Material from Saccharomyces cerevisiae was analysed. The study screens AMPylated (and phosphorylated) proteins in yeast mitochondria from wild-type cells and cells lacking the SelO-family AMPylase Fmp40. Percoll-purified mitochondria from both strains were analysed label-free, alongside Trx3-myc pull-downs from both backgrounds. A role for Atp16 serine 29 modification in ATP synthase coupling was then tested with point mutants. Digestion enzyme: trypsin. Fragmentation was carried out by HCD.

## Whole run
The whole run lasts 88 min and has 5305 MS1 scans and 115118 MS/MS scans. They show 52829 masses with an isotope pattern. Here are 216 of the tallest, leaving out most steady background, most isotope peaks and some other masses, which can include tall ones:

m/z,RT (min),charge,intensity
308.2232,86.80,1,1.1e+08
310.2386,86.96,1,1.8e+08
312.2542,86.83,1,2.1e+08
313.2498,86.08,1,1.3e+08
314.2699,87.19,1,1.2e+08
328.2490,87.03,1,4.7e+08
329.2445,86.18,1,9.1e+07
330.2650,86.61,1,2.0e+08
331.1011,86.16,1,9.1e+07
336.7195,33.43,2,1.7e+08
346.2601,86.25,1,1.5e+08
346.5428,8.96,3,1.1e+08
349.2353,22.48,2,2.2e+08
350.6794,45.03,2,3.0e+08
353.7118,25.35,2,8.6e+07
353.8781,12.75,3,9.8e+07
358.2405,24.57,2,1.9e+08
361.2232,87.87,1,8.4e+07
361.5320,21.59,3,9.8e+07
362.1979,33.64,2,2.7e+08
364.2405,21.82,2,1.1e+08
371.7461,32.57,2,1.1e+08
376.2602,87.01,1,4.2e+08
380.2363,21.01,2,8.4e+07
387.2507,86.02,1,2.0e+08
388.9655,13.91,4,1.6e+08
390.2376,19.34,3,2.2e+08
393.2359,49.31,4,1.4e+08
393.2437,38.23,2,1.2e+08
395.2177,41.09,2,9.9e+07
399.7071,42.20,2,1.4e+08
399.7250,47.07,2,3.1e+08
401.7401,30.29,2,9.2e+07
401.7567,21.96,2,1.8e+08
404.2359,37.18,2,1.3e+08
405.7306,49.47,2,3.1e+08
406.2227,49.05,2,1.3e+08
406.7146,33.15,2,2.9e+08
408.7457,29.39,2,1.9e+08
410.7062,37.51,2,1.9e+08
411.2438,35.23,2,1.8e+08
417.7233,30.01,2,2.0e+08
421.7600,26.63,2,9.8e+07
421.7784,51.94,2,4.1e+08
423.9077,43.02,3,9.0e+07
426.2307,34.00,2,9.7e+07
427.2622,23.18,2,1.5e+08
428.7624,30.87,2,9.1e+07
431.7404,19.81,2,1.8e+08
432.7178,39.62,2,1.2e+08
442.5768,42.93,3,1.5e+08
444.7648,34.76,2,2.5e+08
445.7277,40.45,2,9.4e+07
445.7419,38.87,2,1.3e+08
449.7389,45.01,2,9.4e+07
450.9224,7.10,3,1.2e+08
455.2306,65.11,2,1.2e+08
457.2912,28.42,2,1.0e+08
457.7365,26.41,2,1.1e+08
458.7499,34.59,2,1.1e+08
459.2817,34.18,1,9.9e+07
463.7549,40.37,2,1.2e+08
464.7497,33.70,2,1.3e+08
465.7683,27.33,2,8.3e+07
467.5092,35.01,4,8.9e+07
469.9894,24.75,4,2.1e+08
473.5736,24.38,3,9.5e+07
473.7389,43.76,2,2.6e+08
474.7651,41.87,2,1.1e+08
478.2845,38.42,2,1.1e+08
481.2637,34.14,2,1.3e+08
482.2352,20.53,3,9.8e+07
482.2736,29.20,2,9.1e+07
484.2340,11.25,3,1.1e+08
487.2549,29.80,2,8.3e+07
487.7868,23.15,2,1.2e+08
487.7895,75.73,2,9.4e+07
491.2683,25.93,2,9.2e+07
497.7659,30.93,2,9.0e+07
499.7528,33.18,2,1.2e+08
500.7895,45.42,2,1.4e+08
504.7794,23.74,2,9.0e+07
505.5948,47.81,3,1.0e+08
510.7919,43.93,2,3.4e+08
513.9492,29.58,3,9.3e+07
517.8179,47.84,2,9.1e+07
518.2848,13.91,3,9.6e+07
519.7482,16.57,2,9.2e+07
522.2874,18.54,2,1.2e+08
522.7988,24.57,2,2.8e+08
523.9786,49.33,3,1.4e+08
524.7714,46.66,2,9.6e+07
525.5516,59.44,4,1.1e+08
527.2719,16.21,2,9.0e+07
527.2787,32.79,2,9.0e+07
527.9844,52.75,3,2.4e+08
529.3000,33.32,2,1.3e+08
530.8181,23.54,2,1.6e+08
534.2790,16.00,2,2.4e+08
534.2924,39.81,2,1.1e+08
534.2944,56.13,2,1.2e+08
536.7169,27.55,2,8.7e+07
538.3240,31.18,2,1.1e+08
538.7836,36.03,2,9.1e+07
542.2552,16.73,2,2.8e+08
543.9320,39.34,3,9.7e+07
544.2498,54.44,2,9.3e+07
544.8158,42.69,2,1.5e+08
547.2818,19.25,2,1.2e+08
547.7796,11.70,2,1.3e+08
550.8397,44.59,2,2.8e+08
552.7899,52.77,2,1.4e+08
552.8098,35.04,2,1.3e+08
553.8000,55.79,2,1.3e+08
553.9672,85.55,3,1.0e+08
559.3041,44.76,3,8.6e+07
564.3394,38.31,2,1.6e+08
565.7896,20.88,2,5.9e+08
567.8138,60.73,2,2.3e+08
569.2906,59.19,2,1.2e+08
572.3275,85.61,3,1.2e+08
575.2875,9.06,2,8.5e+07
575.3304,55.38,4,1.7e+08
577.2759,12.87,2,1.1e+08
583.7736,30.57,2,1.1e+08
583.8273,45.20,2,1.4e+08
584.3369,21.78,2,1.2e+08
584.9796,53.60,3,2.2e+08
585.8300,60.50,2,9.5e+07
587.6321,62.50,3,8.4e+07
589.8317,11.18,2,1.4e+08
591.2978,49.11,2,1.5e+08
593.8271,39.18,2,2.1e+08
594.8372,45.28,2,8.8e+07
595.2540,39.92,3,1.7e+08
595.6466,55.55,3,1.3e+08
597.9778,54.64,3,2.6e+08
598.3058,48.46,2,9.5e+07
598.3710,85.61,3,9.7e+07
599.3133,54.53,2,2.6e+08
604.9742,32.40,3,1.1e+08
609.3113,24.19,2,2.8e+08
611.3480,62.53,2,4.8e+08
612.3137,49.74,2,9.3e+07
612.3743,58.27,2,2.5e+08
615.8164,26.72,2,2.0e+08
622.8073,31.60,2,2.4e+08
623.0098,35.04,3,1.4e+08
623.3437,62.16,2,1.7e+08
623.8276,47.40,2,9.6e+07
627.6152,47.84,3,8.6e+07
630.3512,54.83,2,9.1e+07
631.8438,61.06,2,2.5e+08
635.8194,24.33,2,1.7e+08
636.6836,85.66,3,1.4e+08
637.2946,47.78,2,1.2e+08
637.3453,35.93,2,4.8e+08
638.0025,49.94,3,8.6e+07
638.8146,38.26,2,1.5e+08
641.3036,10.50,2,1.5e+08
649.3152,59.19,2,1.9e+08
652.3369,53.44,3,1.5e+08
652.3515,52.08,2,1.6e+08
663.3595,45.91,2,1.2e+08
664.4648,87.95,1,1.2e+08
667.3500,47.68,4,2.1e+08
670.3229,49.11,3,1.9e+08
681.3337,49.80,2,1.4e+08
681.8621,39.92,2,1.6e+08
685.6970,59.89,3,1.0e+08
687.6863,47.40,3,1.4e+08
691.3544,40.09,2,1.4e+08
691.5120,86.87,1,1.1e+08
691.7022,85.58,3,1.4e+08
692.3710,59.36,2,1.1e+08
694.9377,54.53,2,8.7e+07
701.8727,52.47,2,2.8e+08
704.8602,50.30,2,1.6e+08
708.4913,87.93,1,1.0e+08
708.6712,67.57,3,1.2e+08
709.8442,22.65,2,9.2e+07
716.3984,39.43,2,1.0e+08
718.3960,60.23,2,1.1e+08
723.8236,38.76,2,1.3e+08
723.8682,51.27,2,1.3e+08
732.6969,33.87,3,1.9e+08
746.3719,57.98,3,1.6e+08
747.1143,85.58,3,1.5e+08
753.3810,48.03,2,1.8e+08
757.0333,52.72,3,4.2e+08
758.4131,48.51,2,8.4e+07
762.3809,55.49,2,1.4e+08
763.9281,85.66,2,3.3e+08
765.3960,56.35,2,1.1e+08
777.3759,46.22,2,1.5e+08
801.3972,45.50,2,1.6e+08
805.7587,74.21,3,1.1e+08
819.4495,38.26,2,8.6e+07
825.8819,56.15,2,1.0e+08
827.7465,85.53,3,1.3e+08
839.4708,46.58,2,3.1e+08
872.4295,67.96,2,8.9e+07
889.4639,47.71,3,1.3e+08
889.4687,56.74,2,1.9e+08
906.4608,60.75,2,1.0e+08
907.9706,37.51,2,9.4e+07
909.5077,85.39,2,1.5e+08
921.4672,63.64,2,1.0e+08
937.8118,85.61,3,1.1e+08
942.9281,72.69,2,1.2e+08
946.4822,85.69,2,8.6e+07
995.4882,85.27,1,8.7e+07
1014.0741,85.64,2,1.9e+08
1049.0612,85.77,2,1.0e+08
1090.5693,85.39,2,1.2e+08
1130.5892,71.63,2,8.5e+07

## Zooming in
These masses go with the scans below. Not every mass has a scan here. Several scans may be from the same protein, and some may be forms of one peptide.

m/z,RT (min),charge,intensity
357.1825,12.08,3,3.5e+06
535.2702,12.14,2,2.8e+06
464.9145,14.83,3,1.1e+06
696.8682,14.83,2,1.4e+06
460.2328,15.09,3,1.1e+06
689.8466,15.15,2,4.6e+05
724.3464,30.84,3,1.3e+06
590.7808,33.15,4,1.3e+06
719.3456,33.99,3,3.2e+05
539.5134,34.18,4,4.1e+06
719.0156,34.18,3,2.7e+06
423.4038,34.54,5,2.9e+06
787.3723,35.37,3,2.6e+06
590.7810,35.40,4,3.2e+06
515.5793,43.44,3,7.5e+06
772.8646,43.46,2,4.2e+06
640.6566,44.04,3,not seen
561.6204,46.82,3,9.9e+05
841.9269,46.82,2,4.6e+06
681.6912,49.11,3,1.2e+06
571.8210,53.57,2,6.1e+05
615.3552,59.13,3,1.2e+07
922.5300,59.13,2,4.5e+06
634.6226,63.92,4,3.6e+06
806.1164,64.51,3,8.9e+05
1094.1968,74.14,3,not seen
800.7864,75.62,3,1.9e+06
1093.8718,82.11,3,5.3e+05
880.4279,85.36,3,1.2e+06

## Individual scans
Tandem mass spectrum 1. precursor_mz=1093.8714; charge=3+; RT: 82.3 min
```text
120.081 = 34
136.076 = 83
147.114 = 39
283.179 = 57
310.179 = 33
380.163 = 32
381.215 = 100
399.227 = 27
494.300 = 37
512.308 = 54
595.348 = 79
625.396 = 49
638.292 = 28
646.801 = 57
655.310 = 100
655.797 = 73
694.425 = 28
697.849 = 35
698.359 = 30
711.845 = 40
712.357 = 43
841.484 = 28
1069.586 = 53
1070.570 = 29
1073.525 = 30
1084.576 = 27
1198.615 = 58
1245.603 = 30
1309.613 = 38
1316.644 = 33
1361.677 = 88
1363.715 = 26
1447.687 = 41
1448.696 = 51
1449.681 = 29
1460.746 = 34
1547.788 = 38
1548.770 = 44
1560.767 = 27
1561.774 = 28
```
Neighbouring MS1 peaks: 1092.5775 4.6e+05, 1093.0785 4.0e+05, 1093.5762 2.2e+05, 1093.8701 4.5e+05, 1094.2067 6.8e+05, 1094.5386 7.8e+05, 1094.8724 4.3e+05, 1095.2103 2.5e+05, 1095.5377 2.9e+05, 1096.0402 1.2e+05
Candidate: LPGKPEDNQDTNIFYSVYENNFVTIAYK, probability 99%
Marked peaks: immonium F 120.081, immonium Y 136.076, y(1) 147.114, int PGK 283.179, y(2) 310.179, y(3) 381.215, y(4) 494.300, y(5) 595.348, b(12)-17^2+ 646.801, b(12)^2+ 655.310, y(6) 694.425, b(13)^2+ 711.845, y(7) 841.484, y(9) 1069.586, y(10) 1198.615, b(12) 1309.613, y(11) 1361.677, y(12) 1460.746, y(13) 1547.788

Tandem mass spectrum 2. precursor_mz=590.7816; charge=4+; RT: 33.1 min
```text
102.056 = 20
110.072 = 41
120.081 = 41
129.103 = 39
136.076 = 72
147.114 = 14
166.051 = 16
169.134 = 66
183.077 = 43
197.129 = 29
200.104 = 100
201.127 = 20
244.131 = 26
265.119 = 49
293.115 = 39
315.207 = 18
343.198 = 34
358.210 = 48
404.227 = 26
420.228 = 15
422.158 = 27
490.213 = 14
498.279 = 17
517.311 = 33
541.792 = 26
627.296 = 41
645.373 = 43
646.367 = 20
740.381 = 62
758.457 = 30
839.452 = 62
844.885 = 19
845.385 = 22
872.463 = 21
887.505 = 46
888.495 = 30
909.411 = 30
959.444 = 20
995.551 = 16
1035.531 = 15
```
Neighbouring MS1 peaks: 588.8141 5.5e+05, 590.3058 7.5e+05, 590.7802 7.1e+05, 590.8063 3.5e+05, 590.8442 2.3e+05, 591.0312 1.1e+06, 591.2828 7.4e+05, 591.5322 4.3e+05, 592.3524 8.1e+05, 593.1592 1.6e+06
Candidate: AQFPVETNN[+0.9840]GEHYWAEKPNK, probability 60%; or AQFPVETN[+0.9840]NGEHYWAEKPNK, probability 20%; or something unlisted, probability 20%
Marked peaks, assuming the first: immonium E 102.056, immonium H 110.072, immonium F 120.081, y(1)-18 129.103, immonium Y 136.076, y(1) 147.114, b(2)-17 183.077, b(2) 200.104, y(2)-17 244.131, y(3) 358.210, y(14)^2+ 844.885, y(14)^2+ isotope 845.385, y(7) 872.463, y(15)^2+ 909.411, y(8) 1035.531

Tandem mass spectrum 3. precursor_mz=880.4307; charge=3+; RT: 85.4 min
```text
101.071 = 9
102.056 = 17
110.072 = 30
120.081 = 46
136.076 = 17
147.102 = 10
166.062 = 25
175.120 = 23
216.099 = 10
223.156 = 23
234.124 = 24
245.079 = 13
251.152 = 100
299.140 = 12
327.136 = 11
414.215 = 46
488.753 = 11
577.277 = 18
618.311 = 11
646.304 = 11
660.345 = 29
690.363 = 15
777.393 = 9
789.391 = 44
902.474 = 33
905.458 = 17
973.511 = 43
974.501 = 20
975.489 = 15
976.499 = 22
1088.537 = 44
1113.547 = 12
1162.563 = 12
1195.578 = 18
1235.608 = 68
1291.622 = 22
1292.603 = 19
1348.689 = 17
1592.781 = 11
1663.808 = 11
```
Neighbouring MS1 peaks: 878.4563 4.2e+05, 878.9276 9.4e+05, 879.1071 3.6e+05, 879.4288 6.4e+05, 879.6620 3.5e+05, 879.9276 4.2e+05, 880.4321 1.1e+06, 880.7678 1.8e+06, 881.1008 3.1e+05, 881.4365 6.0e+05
Candidate: LHYYLSQAADEIFDALENENKR, probability 99%
Marked peaks: immonium Q 101.071, immonium E 102.056, immonium H 110.072, immonium F 120.081, immonium Y 136.076, y(1) 175.120, int SQ 216.099, a(2) 223.156, int DE 245.079, b(2) 251.152, int YY-28 299.140, int YY 327.136, b(3) 414.215, b(8)^2+ 488.753, b(4) 577.277, y(10)^2+ 618.311, b(11)^2+ 646.304, y(5) 660.345, b(5) 690.363, b(6) 777.393, y(6) 789.391, y(7) 902.474, b(7) 905.458, y(8) 973.511, b(8) 976.499, y(9) 1088.537, y(19)^2+ 1113.547, b(10) 1162.563, y(10) 1235.608, y(11) 1348.689, y(13) 1592.781, y(14) 1663.808

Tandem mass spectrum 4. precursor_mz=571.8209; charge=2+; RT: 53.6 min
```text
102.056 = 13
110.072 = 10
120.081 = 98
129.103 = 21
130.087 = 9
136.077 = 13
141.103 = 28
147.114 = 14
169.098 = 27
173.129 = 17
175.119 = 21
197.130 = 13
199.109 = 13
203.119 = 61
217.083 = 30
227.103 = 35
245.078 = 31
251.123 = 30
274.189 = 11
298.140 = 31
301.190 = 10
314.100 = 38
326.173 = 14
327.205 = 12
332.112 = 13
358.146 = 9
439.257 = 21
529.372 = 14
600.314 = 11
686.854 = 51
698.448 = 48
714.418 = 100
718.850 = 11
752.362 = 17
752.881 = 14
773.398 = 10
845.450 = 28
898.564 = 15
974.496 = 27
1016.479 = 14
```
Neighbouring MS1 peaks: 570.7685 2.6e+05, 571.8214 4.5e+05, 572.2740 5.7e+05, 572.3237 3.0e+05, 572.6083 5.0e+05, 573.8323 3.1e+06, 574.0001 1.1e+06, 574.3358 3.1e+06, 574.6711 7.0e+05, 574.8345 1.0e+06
Candidate: DESLPVEIIK, probability 90%
Marked peaks: immonium E 102.056, y(1)-18 129.103, y(1)-17 130.087, y(1) 147.114, a(2) 217.083, b(2) 245.078, b(3)-18 314.100, b(3) 332.112, y(6) 698.448, y(8) 898.564

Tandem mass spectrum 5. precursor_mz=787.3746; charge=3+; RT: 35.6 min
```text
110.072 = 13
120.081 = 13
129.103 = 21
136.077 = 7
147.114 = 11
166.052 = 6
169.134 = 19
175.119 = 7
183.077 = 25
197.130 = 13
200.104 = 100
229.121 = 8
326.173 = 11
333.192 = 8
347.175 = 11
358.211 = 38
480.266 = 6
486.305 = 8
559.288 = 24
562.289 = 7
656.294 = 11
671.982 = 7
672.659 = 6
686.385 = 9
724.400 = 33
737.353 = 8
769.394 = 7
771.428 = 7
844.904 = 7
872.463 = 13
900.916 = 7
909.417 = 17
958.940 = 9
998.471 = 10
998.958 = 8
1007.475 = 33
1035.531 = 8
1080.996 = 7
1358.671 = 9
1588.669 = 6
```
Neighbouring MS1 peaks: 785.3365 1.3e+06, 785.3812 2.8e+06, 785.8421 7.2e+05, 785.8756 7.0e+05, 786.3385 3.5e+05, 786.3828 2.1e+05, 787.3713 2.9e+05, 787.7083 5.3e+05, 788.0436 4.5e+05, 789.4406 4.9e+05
Candidate: AQFPVETNN[+0.9840]GEHYWAEKPNK, probability 90%
Marked peaks: immonium H 110.072, immonium F 120.081, y(1)-18 129.103, immonium Y 136.077, y(1) 147.114, int PV-28 169.134, b(2)-17 183.077, int PV 197.130, b(2) 200.104, int VE 229.121, int PVE 326.173, b(3) 347.175, y(3) 358.211, y(4) 486.305, int PVETNN[+0.9840] 656.294, y(17)^3+ 671.982, y(6) 686.385, y(12)^2+ 737.353, y(14)^2+ 844.904, y(7) 872.463, y(15)-17^2+ 900.916, y(15)^2+ 909.417, y(16)^2+ 958.940, y(17)-18^2+ 998.471, y(17)-17^2+ 998.958, y(17)^2+ 1007.475, y(8) 1035.531, y(18)^2+ 1080.996, y(11) 1358.671

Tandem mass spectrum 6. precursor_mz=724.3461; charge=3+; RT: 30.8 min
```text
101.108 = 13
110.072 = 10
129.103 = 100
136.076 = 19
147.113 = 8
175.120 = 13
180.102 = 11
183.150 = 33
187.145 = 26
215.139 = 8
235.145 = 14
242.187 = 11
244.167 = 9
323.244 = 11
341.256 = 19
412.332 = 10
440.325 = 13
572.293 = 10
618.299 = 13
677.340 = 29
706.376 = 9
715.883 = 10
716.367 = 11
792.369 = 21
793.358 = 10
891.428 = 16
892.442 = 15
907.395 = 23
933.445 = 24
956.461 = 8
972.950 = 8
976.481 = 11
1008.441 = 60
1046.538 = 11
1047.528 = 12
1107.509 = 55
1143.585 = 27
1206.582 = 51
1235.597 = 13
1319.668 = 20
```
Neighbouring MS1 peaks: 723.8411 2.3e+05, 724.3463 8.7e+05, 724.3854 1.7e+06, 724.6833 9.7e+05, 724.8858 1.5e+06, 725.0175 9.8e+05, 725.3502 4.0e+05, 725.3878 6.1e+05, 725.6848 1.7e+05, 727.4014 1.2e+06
Candidate: LM[+15.9949]THDGNDKPLSENEIWR, probability 60%; or something unlisted, probability 40%
Marked peaks: immonium K 101.108, immonium H 110.072, y(1) 175.120, y(9)^2+ 572.293, y(7) 933.445, y(8) 1046.538, y(9) 1143.585

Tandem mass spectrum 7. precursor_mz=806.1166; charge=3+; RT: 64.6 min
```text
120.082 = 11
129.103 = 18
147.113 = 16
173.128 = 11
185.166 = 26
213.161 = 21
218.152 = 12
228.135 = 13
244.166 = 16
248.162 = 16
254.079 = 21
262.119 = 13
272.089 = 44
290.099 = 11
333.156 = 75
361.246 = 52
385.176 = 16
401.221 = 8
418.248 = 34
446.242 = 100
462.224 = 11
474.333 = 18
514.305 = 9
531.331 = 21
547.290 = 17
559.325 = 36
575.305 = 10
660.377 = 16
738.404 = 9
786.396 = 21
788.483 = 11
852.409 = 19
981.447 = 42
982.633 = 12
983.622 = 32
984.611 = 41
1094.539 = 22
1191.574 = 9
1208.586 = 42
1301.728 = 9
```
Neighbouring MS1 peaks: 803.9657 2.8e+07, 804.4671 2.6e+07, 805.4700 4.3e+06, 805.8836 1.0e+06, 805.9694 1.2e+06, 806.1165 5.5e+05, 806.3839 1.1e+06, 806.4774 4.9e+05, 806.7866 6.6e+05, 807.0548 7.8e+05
Candidate: VITPSSTVAMKPM[+15.9949]ELPFIITPK, probability 55%; or something unlisted, probability 45%
Marked peaks: immonium F 120.082, y(1)-18 129.103, y(1) 147.113, a(2) 185.166, b(2) 213.161, y(2) 244.166, y(11) 1301.728

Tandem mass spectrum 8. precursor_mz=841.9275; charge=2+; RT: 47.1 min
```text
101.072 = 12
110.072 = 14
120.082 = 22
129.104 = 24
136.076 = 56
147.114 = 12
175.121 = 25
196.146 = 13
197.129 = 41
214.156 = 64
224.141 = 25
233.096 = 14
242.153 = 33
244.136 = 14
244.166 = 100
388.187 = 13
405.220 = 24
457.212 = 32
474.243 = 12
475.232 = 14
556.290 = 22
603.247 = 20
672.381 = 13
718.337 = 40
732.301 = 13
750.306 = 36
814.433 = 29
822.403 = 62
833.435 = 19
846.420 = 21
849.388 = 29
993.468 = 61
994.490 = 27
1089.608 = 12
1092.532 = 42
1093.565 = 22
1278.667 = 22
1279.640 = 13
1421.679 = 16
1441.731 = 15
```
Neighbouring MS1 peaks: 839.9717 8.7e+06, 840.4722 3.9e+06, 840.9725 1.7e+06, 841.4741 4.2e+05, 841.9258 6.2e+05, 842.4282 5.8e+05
Candidate: QLYSVVFQGSQSDPK, probability 99%
Marked peaks: a(1) 101.072, immonium F 120.082, y(1)-18 129.104, immonium Y 136.076, y(1) 147.114, a(2) 214.156, b(2)-18 224.141, b(2) 242.153, y(2) 244.166, b(3)-17 388.187, b(3) 405.220, b(4)-18 474.243, b(6)-18 672.381, y(7) 718.337, y(9) 993.468, y(10) 1092.532, b(13)-18 1421.679

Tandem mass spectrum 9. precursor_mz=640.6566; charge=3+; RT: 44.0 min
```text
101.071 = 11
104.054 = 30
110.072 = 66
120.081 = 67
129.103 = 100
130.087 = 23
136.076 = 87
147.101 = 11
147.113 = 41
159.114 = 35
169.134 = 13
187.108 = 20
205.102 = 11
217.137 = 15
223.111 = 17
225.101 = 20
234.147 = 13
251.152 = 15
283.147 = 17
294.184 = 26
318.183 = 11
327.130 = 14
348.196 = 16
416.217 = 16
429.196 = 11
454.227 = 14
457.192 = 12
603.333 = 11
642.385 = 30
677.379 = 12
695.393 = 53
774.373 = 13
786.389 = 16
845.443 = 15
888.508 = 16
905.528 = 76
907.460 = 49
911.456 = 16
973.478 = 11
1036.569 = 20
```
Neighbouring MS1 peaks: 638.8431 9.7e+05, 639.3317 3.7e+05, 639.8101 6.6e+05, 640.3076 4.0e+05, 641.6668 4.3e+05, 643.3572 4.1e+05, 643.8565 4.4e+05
Candidate: VSYFYSHMPLPNHLSK, probability 90%
Marked peaks: immonium M 104.054, immonium H 110.072, immonium F 120.081, y(1)-18 129.103, y(1)-17 130.087, immonium Y 136.076, y(1) 147.113, a(2) 159.114, b(2) 187.108, int SH 225.101, y(2) 234.147, int HL 251.152, y(6)^2+ 348.196, y(6)-18 677.379, y(6) 695.393, y(8)-17 888.508, y(8) 905.528, y(9) 1036.569

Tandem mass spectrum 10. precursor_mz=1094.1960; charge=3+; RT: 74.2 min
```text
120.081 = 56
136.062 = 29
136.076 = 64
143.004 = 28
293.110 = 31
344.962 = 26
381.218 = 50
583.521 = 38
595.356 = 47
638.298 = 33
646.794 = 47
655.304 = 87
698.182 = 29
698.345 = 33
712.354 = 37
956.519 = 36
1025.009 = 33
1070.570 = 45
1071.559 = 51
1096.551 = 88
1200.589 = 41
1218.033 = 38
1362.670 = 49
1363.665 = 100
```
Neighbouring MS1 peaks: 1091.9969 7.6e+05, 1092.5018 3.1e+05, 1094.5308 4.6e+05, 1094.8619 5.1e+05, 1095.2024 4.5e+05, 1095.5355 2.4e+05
Candidate: LPGKPEDNQDTNIFYSVYENN[+0.9840]FVTIAYK, probability 50%; or LPGKPEDNQDTNIFYSVYEN[+0.9840]NFVTIAYK, probability 5%; or something unlisted, probability 45%
Marked peaks, assuming the first: immonium F 120.081, immonium Y 136.076, y(3) 381.218, y(5) 595.356, b(12)-17^2+ 646.794, b(12)^2+ 655.304, y(8) 956.519, y(9) 1070.570, y(11) 1362.670

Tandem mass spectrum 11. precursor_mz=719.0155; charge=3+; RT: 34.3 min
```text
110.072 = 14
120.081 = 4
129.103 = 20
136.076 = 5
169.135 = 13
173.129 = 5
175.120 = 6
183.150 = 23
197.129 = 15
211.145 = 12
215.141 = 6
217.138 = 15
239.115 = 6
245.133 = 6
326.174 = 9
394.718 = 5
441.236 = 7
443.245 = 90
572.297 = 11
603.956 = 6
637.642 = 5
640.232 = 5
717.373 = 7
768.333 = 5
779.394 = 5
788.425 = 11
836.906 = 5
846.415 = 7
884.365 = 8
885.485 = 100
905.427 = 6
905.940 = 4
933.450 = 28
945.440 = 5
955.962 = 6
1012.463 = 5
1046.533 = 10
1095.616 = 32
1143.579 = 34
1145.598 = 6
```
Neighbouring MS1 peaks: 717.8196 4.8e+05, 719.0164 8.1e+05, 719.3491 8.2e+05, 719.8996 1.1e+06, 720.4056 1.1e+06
Candidate: LMTHDGNDKPLSENEIWR, probability 99%
Marked peaks: immonium H 110.072, y(1) 175.120, a(2) 217.138, b(2) 245.133, y(9)^2+ 572.297, y(15)^3+ 603.956, y(16)^3+ 637.642, y(5) 717.373, y(13)^2+ 779.394, y(14)^2+ 836.906, y(6) 846.415, b(8) 884.365, y(15)^2+ 905.427, y(7) 933.450, y(16)^2+ 955.962, b(9) 1012.463, y(8) 1046.533, y(9) 1143.579

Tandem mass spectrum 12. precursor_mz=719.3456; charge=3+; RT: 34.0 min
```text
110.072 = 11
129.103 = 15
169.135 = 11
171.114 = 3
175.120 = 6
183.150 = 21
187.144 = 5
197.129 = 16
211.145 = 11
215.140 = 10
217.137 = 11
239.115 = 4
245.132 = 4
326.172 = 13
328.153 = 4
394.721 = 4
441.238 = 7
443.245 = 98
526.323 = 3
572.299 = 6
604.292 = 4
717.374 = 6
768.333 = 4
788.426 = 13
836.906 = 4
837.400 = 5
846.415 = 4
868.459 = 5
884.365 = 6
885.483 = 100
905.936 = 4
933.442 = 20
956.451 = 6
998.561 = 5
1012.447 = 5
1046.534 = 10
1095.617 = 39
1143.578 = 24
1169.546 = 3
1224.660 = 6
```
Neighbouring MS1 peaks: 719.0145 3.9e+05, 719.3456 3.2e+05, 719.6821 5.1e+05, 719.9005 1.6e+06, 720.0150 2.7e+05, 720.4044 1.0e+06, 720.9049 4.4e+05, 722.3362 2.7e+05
Relative to scan 11, the neutral mass is about 0.99 Da heavier. The peaks in common include that scan's b(2), y(1), y(5), y(6), y(7), y(8), y(9) and y(9)^2+. Moved by the same mass, divided by the ion's charge: scan 11's y(14)^2+ to 837.400, y(15)^2+ to 905.936, y(16)^2+ to 956.451.
Candidate: LMTHDGN[+0.9840]DKPLSENEIWR, probability 55%; or LMTHDGNDKPLSENEIWR via the M+1 peak, probability 35%
Marked peaks, assuming the first: immonium H 110.072, y(1) 175.120, a(2) 217.137, b(2) 245.132, b(6)^2+ 328.153, y(9)^2+ 572.299, y(5) 717.374, b(14)-18^2+ 768.333, y(14)^2+ 837.400, y(6) 846.415, y(15)^2+ 905.936, y(7) 933.442, y(16)^2+ 956.451, y(8) 1046.534, y(9) 1143.578

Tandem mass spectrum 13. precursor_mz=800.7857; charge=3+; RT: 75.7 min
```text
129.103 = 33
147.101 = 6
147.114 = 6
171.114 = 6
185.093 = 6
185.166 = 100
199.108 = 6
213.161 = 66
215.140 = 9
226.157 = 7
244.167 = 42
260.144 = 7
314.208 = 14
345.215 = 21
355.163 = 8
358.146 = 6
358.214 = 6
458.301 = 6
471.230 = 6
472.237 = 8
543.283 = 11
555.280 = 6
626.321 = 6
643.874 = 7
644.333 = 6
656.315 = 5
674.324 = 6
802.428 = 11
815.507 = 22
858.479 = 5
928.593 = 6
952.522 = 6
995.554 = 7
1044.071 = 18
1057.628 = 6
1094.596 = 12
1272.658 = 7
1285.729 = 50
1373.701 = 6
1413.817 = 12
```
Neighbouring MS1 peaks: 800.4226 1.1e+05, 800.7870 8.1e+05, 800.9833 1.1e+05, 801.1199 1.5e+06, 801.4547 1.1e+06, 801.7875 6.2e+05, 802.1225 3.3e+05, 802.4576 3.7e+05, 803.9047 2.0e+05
Candidate: VITPSSTVAMKPMELPFIITPK, probability 99%
Marked peaks: y(1)-18 129.103, y(1) 147.114, int VA 171.114, int PS 185.093, a(2) 185.166, int TP 199.108, b(2) 213.161, int IT 215.140, y(2)-18 226.157, y(2) 244.167, int MK 260.144, b(3) 314.208, y(3) 345.215, int PME 358.146, int LPF 358.214, y(4) 458.301, int PMEL 471.230, int PSSTVA 543.283, y(7) 815.507, y(8) 928.593, y(18)^2+ 995.554, y(19)^2+ 1044.071, y(9) 1057.628, y(20)^2+ 1094.596, y(11) 1285.729, y(12) 1413.817

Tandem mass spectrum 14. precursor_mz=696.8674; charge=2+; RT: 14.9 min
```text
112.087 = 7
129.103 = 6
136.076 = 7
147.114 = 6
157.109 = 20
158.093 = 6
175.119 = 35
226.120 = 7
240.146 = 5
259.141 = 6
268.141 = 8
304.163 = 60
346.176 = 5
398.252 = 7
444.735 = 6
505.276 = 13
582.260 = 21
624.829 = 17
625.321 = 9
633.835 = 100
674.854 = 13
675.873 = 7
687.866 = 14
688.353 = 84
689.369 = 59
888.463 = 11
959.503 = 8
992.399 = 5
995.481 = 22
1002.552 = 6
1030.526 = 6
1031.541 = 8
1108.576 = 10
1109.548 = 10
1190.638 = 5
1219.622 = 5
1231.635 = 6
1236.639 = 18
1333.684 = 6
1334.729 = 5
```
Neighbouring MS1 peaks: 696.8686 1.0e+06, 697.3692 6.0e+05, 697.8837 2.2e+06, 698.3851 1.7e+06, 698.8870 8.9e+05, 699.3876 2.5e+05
Candidate: RQLPTYEAASTR, probability 99%
Marked peaks: immonium R-17 112.087, immonium Y 136.076, y(1)-18 157.109, y(1)-17 158.093, y(1) 175.119, y(2)-17 259.141, b(2)-17 268.141, y(3)-17 346.176, b(3) 398.252, b(7)^2+ 444.735, y(5) 505.276, precursor-18^2+ 687.866, precursor-17^2+ 688.353, b(7) 888.463, b(8) 959.503, y(9) 995.481, b(9) 1030.526, y(10) 1108.576, y(11)-17 1219.622, y(11) 1236.639

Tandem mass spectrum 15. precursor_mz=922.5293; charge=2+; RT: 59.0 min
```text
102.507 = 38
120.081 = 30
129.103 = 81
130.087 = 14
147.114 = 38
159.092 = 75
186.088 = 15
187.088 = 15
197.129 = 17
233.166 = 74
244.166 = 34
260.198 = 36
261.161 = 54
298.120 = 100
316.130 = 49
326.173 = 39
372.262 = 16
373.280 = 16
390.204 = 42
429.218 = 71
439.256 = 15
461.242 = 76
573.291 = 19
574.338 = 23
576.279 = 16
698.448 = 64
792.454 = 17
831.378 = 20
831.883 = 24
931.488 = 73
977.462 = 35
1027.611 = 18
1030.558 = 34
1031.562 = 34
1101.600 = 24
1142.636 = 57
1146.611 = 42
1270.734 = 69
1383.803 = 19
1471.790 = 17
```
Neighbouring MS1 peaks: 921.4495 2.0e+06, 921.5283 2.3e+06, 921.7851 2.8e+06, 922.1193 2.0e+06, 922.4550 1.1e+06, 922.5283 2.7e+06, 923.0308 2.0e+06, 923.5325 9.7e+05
Candidate: FIEAIKDESLPVEIIK, probability 99%
Marked peaks: immonium F 120.081, y(1)-18 129.103, y(1)-17 130.087, y(1) 147.114, int PV 197.129, a(2) 233.166, y(2) 260.198, b(2) 261.161, int PVE 326.173, y(3) 373.280, b(3) 390.204, int LPVE 439.256, b(4) 461.242, y(6) 698.448, y(14)^2+ 792.454, y(9) 1027.611, y(10) 1142.636, b(10) 1146.611, y(11) 1270.734

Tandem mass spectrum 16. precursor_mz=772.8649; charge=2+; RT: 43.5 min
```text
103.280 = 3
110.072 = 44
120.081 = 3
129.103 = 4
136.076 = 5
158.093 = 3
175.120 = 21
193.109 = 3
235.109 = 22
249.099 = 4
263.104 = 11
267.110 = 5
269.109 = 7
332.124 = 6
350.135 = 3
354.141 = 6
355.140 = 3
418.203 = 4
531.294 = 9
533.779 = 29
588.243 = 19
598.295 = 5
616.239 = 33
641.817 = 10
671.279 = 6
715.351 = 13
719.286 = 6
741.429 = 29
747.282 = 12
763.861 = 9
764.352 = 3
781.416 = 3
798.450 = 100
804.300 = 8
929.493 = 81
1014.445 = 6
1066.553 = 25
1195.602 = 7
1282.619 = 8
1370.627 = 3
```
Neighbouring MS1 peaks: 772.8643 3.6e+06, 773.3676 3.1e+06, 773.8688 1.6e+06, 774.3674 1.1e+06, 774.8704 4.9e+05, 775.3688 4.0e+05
Candidate: DFSEHMGPILQDR, probability 99%
Marked peaks: immonium H 110.072, immonium F 120.081, y(1)-17 158.093, y(1) 175.120, a(2) 235.109, int EH-18 249.099, b(2) 263.104, int EH 267.110, int HM 269.109, b(3)-18 332.124, b(3) 350.135, int SEH 354.141, y(3) 418.203, y(4) 531.294, y(9)^2+ 533.779, a(5) 588.243, y(10)^2+ 598.295, b(5) 616.239, y(11)^2+ 641.817, y(12)^2+ 715.351, a(6) 719.286, y(6) 741.429, b(6) 747.282, precursor-18^2+ 763.861, precursor-17^2+ 764.352, y(7)-17 781.416, y(7) 798.450, b(7) 804.300, y(8) 929.493, b(9) 1014.445, y(9) 1066.553, y(10) 1195.602, y(11) 1282.619, b(12) 1370.627

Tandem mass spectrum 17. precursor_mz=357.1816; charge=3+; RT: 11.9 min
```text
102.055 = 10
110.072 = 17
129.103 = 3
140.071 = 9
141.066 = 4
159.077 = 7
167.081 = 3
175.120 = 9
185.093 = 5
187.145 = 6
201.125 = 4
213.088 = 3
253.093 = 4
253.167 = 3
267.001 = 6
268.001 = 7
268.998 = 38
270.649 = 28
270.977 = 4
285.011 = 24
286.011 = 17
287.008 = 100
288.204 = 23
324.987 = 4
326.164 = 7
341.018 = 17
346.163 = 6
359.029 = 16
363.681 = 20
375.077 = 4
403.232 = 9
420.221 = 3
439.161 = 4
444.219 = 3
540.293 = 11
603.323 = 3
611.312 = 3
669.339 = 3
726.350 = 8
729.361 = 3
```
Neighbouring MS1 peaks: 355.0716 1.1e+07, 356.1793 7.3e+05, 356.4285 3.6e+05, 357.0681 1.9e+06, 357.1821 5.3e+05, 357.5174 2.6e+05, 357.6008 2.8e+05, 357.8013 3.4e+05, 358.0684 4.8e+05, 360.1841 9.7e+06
Candidate: ETIGEHDLR, probability 99%
Marked peaks: a(1) 102.055, immonium H 110.072, y(1) 175.120, b(2)-18 213.088, y(4)^2+ 270.649, y(2) 288.204, y(5)-18^2+ 326.164, y(6)^2+ 363.681, y(3) 403.232, y(7)^2+ 420.221, int GEHD 439.161, y(4) 540.293, y(5) 669.339, y(6) 726.350

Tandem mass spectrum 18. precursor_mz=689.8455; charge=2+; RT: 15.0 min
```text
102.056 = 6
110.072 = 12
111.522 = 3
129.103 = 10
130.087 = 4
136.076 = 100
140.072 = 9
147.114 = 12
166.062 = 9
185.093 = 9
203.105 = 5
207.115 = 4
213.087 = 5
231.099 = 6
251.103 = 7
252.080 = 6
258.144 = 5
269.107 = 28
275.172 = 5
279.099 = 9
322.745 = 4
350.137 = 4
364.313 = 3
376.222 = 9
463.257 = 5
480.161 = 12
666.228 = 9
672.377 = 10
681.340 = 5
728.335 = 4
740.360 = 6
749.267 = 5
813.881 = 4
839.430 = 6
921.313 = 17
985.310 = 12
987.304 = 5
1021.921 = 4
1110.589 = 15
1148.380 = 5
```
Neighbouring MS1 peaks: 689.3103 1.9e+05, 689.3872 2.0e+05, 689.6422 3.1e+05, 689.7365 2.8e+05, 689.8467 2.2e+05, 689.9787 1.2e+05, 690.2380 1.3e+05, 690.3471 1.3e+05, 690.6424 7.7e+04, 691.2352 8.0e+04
Candidate: MHSAIVNYSTQK, probability 99%
Marked peaks: immonium H 110.072, y(1)-18 129.103, y(1)-17 130.087, immonium Y 136.076, y(1) 147.114, int YS 251.103, y(2)-17 258.144, b(2) 269.107, y(2) 275.172, y(3) 376.222, y(4) 463.257, precursor-17^2+ 681.340, y(6) 740.360, y(7) 839.430, y(10) 1110.589

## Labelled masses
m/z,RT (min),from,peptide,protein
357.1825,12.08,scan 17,ETIGEHDLR,CAT2
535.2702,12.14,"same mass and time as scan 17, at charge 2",ETIGEHDLR,CAT2
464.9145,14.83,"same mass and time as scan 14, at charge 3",RQLPTYEAASTR,CAT2
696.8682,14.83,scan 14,RQLPTYEAASTR,CAT2
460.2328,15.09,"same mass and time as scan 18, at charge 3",MHSAIVNYSTQK,CAT2
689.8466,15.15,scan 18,MHSAIVNYSTQK,CAT2
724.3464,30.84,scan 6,LM[+15.9949]THDGNDKPLSENEIWR (uncertain),"CAT2, if the peptide is right"
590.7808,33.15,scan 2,AQFPVETNN[+0.9840]GEHYWAEKPNK (uncertain),"CAT2, if the peptide is right"
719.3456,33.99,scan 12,LMTHDGN[+0.9840]DKPLSENEIWR (uncertain),CAT2
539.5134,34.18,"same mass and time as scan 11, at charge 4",LMTHDGNDKPLSENEIWR,CAT2
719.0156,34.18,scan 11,LMTHDGNDKPLSENEIWR,CAT2
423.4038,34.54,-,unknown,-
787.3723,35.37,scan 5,AQFPVETNN[+0.9840]GEHYWAEKPNK,CAT2
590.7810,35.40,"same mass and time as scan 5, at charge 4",AQFPVETNN[+0.9840]GEHYWAEKPNK,CAT2
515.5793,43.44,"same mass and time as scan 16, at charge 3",DFSEHMGPILQDR,CAT2
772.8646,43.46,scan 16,DFSEHMGPILQDR,CAT2
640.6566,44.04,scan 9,VSYFYSHMPLPNHLSK,CAT2
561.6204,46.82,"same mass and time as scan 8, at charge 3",QLYSVVFQGSQSDPK,CAT2
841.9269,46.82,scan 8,QLYSVVFQGSQSDPK,CAT2
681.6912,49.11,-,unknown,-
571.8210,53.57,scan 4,DESLPVEIIK,CAT2
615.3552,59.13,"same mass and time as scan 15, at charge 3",FIEAIKDESLPVEIIK,CAT2
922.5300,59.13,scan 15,FIEAIKDESLPVEIIK,CAT2
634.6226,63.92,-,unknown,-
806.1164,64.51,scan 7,VITPSSTVAMKPM[+15.9949]ELPFIITPK (uncertain),"CAT2, if the peptide is right"
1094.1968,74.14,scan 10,LPGKPEDNQDTNIFYSVYENN[+0.9840]FVTIAYK (only a guess),"CAT2, if the peptide is right"
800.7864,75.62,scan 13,VITPSSTVAMKPMELPFIITPK,CAT2
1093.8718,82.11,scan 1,LPGKPEDNQDTNIFYSVYENNFVTIAYK,CAT2
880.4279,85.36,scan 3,LHYYLSQAADEIFDALENENKR,CAT2

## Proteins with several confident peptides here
- Scans 1, 3, 4, 5, 8, 9, 11, 12, 13, 14, 15, 16, 17 and 18: 13 peptides of Carnitine O-acetyltransferase, mitochondrial (CAT2, P32796). These scans cover residues 23-54, 112-124, 156-171, 190-205, 223-250, 256-288, 409-430, 444-452, 489-500 and 645-666 of its 670 residues. Scans 2, 6, 7 and 10 may belong here too.